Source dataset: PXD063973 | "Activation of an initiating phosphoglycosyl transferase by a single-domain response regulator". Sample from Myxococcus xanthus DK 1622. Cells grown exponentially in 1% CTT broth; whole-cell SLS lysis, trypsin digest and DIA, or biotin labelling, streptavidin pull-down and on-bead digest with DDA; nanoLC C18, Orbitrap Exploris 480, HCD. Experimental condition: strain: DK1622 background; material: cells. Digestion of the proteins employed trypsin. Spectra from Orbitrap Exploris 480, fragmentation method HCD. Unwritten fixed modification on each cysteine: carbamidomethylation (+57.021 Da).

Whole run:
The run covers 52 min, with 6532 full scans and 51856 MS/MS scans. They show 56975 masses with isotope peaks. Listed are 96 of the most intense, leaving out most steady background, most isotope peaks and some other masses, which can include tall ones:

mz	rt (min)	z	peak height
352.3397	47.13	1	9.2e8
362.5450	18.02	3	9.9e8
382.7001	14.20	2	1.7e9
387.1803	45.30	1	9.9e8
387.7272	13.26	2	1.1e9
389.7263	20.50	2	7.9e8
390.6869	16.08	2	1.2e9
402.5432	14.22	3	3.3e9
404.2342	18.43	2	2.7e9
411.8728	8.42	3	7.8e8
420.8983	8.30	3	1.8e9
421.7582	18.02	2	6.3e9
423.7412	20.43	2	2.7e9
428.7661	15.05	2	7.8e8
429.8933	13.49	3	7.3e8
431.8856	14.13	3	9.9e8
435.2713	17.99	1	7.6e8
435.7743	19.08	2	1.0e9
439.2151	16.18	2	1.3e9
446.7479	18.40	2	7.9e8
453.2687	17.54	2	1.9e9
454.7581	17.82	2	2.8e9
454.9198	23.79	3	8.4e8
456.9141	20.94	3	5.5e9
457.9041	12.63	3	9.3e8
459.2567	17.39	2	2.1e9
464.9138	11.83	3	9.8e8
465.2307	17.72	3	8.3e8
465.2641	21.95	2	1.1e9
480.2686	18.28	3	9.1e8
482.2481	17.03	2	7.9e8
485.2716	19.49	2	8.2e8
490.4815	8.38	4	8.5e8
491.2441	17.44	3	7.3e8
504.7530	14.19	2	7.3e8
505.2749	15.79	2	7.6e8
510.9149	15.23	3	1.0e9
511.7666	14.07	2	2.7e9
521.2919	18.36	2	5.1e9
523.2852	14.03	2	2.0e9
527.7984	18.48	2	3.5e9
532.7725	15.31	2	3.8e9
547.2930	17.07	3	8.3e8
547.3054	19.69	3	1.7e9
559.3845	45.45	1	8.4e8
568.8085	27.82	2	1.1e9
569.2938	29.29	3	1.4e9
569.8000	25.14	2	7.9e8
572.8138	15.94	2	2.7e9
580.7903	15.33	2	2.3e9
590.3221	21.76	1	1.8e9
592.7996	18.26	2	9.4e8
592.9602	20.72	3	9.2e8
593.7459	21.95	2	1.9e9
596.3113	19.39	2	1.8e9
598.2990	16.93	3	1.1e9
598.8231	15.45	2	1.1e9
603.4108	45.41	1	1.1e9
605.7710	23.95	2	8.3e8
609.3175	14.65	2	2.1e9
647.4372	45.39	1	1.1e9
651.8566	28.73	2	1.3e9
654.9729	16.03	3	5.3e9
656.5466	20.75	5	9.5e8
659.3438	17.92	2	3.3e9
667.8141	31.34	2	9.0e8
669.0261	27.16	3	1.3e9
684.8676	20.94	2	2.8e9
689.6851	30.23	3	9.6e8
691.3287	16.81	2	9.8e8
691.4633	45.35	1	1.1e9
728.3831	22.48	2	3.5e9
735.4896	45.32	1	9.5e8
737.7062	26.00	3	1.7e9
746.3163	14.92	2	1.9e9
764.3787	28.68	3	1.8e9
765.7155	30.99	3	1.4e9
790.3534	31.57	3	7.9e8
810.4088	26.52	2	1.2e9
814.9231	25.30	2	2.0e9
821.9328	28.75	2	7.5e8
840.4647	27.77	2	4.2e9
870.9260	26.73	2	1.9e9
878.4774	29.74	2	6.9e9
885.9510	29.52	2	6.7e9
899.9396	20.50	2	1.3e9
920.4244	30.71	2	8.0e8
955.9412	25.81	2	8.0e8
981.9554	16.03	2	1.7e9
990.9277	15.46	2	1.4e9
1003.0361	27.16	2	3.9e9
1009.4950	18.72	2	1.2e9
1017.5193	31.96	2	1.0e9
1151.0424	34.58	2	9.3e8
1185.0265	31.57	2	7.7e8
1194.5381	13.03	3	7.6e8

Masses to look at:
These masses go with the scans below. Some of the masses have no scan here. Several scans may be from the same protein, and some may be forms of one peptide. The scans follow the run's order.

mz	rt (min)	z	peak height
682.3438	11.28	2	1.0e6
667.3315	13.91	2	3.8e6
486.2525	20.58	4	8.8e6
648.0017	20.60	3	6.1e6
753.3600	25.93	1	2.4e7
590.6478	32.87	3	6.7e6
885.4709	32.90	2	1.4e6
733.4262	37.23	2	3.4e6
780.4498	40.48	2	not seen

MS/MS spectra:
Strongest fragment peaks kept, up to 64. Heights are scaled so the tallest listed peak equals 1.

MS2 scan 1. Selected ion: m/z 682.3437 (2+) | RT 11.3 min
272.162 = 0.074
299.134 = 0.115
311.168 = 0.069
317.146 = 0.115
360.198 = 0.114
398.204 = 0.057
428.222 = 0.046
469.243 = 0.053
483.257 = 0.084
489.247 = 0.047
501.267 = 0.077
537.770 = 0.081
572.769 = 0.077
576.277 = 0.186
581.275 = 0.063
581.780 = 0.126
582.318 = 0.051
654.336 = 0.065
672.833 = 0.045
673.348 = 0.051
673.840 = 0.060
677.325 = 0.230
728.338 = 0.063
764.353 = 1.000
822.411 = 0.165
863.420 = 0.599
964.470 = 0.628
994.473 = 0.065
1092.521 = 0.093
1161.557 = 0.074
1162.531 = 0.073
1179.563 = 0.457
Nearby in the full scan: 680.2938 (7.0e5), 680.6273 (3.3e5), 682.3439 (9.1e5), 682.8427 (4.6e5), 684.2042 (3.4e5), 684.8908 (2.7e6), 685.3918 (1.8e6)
Interpretation: AISQTVSTSEGGAR - 99%
Source protein: Methyl-accepting chemotaxis protein (MXAN_1414, Q1DCF2)
Peak assignments:
| m/z | ion |
|---|---|
| 272.162 | b3 |
| 299.134 | internal-SQT-H2O |
| 317.146 | internal-SQT |
| 360.198 | y4 |
| 483.257 | b5-H2O |
| 489.247 | y5 |
| 501.267 | b5 |
| 537.770 | y11-H2O²⁺ |
| 576.277 | y6 |
| 581.275 | y12-H2O²⁺ |
| 581.780 | y12-NH3²⁺ |
| 582.318 | b6-H2O |
| 673.348 | precursor-H2O²⁺ |
| 673.840 | precursor-NH3²⁺ |
| 677.325 | y7 |
| 764.353 | y8 |
| 863.420 | y9 |
| 964.470 | y10 |
| 1092.521 | y11 |
| 1161.557 | y12-H2O |
| 1162.531 | y12-NH3 |
| 1179.563 | y12 |

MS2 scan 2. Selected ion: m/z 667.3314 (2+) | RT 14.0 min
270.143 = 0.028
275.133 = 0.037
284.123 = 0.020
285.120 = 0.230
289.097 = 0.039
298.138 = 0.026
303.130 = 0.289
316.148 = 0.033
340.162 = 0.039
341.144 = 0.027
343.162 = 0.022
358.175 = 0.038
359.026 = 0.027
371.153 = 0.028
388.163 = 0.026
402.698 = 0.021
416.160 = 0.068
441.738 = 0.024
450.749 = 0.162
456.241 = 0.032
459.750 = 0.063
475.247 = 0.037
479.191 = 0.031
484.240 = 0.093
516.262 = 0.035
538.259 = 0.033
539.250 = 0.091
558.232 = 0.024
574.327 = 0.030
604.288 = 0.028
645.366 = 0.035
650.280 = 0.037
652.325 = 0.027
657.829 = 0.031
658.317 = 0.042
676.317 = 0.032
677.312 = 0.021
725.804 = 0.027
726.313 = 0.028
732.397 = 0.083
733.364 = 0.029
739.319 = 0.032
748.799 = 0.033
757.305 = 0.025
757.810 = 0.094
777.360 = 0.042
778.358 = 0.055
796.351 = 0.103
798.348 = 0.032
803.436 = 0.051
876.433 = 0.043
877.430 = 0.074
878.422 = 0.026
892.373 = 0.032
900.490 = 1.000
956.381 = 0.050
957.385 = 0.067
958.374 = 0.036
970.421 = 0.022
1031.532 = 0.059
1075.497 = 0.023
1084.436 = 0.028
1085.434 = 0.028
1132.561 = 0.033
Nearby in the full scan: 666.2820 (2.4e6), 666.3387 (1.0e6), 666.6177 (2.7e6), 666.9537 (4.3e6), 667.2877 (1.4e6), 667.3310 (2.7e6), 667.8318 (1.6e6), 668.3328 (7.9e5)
Interpretation: SNTMPASAATQVR - 99%
Source protein: Response regulator (MXAN_4461, Q1D3Z1)
Peak assignments:
| m/z | ion |
|---|---|
| 275.133 | a3 |
| 285.120 | b3-H2O |
| 303.130 | b3 |
| 416.160 | b4-H2O |
| 441.738 | y9-H2O²⁺ |
| 450.749 | y9²⁺ |
| 516.262 | y10²⁺ |
| 574.327 | y5 |
| 645.366 | y6 |
| 658.317 | precursor-H2O²⁺ |
| 732.397 | y7 |
| 803.436 | y8 |
| 900.490 | y9 |
| 1031.532 | y10 |
| 1132.561 | y11 |
Probable second peptide in the scan: ISDPAPATCGACGAEGSM(+15.99)TK, charge 3, m/z 666.28; its peaks: b3 316.148, b5 484.240, y5 539.250, b7 652.325, y8 796.351, y9 956.381, b10 970.421, y11 1084.436

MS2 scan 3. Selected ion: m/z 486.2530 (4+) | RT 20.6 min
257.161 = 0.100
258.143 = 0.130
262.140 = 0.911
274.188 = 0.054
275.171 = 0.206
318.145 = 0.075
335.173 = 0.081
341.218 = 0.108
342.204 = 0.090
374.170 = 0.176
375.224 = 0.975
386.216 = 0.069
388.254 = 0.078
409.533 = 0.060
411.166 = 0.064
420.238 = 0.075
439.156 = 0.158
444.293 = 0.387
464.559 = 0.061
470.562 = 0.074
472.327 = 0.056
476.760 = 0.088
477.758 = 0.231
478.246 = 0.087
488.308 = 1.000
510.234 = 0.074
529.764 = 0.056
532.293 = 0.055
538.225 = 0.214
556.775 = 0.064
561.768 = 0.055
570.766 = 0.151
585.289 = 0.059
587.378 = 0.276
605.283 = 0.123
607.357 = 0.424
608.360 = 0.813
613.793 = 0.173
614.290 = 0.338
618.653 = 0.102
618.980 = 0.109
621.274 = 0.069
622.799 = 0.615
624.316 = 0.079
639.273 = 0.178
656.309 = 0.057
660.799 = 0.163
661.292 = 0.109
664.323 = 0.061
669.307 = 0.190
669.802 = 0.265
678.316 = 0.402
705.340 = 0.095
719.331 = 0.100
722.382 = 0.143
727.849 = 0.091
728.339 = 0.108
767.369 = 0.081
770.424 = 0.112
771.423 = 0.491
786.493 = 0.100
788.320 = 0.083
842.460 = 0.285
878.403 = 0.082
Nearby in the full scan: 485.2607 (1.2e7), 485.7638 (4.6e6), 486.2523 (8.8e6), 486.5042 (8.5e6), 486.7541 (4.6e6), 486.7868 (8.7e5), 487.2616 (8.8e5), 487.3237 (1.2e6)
Interpretation: ADDHVTKPFESQVLLDK - 99%
Source protein: Response regulator (MXAN_4461, Q1D3Z1)
Peak assignments:
| m/z | ion |
|---|---|
| 262.140 | y2 |
| 341.218 | internal-QVL |
| 342.204 | internal-LLD |
| 374.170 | internal-PFE |
| 375.224 | y3 |
| 439.156 | b4 |
| 488.308 | y4 |
| 510.234 | a5 |
| 538.225 | b5 |
| 561.768 | b10-H2O²⁺ |
| 570.766 | b10²⁺ |
| 587.378 | y5 |
| 605.283 | b11-H2O²⁺ |
| 614.290 | b11²⁺ |
| 624.316 | y16³⁺ |
| 639.273 | b6 |
| 669.307 | b12-H2O²⁺ |
| 669.802 | b12-NH3²⁺ |
| 678.316 | b12²⁺ |
| 719.331 | b13-NH3²⁺ |
| 727.849 | b13²⁺ |
| 767.369 | b7 |

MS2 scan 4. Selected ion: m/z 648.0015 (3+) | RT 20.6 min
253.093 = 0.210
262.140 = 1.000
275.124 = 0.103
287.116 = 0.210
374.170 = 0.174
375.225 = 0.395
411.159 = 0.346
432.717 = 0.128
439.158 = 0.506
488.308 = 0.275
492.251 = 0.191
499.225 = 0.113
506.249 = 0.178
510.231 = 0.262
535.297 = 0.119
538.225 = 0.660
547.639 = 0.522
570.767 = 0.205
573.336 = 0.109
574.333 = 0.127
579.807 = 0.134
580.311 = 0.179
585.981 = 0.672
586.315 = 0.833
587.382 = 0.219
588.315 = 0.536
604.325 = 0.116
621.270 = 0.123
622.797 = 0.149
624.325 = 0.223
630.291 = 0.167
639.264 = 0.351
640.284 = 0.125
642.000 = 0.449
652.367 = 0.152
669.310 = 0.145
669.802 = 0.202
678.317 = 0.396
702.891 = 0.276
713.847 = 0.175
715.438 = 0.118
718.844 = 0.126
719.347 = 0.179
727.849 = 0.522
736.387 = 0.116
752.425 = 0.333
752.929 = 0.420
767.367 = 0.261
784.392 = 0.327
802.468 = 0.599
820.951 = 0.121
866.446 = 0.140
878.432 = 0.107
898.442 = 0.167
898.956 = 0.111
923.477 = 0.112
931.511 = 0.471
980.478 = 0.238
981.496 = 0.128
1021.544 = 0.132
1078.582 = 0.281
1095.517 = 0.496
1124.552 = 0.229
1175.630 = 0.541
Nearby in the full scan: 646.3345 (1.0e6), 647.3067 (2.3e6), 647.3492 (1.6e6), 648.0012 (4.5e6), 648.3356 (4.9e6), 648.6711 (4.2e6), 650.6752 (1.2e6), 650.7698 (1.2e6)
The same neutral mass as scan 3, in a different charge state and at about the same time. Shared peaks include scan 3's b10²⁺, b12²⁺, b13²⁺, y2, y3, y4, y5 and y16³⁺.
Interpretation: ADDHVTKPFESQVLLDK - 99%
Source protein: Response regulator (MXAN_4461, Q1D3Z1)
Peak assignments:
| m/z | ion |
|---|---|
| 253.093 | internal-DH |
| 262.140 | y2 |
| 374.170 | internal-PFE |
| 375.225 | y3 |
| 411.159 | a4 |
| 432.717 | b8²⁺ |
| 439.158 | b4 |
| 488.308 | y4 |
| 506.249 | b9²⁺ |
| 510.231 | a5 |
| 538.225 | b5 |
| 547.639 | y14³⁺ |
| 570.767 | b10²⁺ |
| 579.807 | y10-NH3²⁺ |
| 580.311 | y10-NH3²⁺ isotope |
| 585.981 | y15³⁺ |
| 586.315 | y15³⁺ isotope |
| 587.382 | y5 |
| 588.315 | y10²⁺ |
| 621.270 | b6-H2O |
| 624.325 | y16³⁺ |
| 642.000 | precursor-H2O³⁺ |
| 652.367 | y11²⁺ |
| 669.310 | b12-H2O²⁺ |
| 669.802 | b12-NH3²⁺ |
| 678.317 | b12²⁺ |
| 702.891 | y12²⁺ |
| 715.438 | y6 |
| 718.844 | b13-H2O²⁺ |
| 719.347 | b13-H2O²⁺ isotope |
| 727.849 | b13²⁺ |
| 752.425 | y13²⁺ |
| 752.929 | y13²⁺ isotope |
| 767.367 | b7 |
| 784.392 | b14²⁺ |
| 802.468 | y7 |
| 820.951 | y14²⁺ |
| 898.442 | b16²⁺ |
| 931.511 | y8 |
| 1078.582 | y9 |
| 1175.630 | y10 |

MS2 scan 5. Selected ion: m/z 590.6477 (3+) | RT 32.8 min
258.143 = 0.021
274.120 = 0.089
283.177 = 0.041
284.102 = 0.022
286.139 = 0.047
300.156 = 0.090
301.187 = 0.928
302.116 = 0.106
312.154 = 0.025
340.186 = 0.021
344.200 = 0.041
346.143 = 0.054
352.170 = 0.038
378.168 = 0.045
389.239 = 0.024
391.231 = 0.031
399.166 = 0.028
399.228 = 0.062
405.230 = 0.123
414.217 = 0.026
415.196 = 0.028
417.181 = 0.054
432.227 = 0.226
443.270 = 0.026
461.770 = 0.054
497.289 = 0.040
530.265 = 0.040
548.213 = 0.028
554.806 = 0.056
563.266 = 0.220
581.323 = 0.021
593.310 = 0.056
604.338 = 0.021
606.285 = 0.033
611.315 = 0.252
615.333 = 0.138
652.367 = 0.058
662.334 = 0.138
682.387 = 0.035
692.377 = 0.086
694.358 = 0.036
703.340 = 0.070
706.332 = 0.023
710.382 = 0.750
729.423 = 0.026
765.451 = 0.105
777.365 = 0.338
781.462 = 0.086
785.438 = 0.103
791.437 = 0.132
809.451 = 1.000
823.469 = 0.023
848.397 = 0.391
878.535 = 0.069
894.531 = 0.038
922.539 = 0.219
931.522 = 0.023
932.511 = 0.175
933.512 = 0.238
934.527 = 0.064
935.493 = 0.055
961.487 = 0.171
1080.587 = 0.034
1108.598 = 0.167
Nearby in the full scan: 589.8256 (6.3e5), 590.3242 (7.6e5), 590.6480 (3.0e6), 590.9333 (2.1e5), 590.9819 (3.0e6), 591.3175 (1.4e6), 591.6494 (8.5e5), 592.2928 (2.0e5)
Interpretation: ELRPDVVLADVMMPGK - 99%
Source protein: Response regulator (MXAN_4461, Q1D3Z1)
Peak assignments:
| m/z | ion |
|---|---|
| 283.177 | y3-H2O |
| 286.139 | internal-ADV |
| 300.156 | internal-LAD |
| 301.187 | y3 |
| 312.154 | internal-PDV |
| 346.143 | internal-DVM |
| 405.230 | b7²⁺ |
| 414.217 | y4-H2O |
| 415.196 | y4-NH3 |
| 417.181 | internal-ADVM |
| 432.227 | y4 |
| 461.770 | b8²⁺ |
| 497.289 | b9²⁺ |
| 554.806 | b10²⁺ |
| 563.266 | y5 |
| 593.310 | b5-H2O |
| 604.338 | b11²⁺ |
| 611.315 | b5 |
| 662.334 | y6 |
| 682.387 | a6 |
| 692.377 | b6-H2O |
| 710.382 | b6 |
| 777.365 | y7 |
| 791.437 | b7-H2O |
| 809.451 | b7 |
| 848.397 | y8 |
| 922.539 | b8 |
| 961.487 | y9 |
| 1108.598 | b10 |

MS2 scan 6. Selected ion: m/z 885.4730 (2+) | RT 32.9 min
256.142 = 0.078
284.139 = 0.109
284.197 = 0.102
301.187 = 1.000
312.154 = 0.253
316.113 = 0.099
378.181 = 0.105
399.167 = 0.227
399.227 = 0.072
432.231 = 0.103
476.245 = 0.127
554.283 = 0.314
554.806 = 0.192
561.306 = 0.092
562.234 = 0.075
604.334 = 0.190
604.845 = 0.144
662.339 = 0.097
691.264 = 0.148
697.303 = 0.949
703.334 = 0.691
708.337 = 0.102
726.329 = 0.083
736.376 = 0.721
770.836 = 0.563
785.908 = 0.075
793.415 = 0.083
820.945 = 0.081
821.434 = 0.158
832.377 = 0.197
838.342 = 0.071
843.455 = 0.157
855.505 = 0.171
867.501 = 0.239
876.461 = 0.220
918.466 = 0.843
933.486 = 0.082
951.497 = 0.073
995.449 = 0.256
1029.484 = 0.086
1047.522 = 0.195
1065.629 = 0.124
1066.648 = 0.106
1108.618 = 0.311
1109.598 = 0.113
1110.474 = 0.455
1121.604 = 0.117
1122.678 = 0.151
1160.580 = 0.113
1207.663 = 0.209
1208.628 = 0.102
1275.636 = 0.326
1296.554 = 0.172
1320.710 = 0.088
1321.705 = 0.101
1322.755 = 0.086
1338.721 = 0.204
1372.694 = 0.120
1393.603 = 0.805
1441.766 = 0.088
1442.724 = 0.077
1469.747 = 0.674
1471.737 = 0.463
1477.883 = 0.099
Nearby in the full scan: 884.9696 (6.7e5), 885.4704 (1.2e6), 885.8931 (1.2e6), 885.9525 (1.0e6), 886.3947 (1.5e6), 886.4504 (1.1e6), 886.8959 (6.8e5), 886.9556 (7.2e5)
The same neutral mass as scan 5, in a different charge state and at about the same time. Recurring here: that scan's b10, b10²⁺, b11²⁺, y3, y4 and y6.
Interpretation: ELRPDVVLADVMMPGK - 70%
Source protein: Response regulator (MXAN_4461, Q1D3Z1), if the peptide is right
Peak assignments:
| m/z | ion |
|---|---|
| 284.197 | internal-VLA |
| 301.187 | y3 |
| 312.154 | internal-PDV |
| 399.227 | internal-VLAD |
| 432.231 | y4 |
| 554.806 | b10²⁺ |
| 604.334 | b11²⁺ |
| 662.339 | y6 |
| 820.945 | y15²⁺ |
| 876.461 | precursor-H2O²⁺ |
| 1108.618 | b10 |
| 1207.663 | b11 |
| 1320.710 | b12-H2O |
| 1321.705 | b12-NH3 |
| 1338.721 | b12 |
| 1441.766 | a13 |
| 1469.747 | b13 |

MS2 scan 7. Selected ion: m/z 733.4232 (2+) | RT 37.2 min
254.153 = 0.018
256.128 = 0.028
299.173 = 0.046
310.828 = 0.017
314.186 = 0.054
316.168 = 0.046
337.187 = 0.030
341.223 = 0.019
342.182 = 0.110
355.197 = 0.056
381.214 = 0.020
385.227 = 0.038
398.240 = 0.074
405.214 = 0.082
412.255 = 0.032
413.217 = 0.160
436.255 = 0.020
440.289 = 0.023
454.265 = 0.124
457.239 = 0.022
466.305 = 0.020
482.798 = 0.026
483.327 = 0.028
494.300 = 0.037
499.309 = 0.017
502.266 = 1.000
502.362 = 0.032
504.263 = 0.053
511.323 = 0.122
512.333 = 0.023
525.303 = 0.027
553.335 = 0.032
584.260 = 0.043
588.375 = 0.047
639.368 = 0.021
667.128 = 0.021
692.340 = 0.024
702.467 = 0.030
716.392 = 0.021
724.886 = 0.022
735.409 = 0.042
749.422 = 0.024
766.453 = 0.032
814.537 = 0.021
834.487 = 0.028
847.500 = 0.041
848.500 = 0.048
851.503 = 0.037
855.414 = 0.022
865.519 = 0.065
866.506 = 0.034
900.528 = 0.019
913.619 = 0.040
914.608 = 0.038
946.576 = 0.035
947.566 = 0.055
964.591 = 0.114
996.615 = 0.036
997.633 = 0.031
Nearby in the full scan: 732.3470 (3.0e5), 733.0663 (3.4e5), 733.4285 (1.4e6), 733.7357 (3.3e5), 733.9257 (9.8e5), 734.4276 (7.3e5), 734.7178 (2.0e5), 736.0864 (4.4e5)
Interpretation: unknown

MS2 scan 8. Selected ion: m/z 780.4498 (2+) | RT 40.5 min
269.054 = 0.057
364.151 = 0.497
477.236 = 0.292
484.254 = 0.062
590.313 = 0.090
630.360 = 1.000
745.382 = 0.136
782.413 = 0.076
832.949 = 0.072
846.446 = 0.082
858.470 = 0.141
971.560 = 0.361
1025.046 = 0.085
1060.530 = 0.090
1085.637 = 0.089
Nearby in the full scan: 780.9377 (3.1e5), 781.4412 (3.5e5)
Interpretation: no reliable match

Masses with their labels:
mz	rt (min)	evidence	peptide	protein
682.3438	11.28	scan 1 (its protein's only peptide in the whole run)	AISQTVSTSEGGAR	Methyl-accepting chemotaxis protein (Q1DCF2) (rests on one peptide)
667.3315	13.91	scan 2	SNTMPASAATQVR	Response regulator (Q1D3Z1)
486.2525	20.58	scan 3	ADDHVTKPFESQVLLDK	Response regulator (Q1D3Z1)
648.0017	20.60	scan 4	ADDHVTKPFESQVLLDK	Response regulator (Q1D3Z1)
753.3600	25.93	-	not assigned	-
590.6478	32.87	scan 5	ELRPDVVLADVMMPGK	Response regulator (Q1D3Z1)
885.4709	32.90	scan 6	ELRPDVVLADVMMPGK (uncertain)	Response regulator (Q1D3Z1), if the peptide is right
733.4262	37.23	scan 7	not assigned	-
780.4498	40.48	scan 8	not assigned	-

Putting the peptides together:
- Scans 2, 3, 4 and 5: 3 peptides of Response regulator (MXAN_4461, Q1D3Z1). These scans cover residues 44-59, 99-115 and 124-136 of its 420 residues. Scan 6 may belong here too.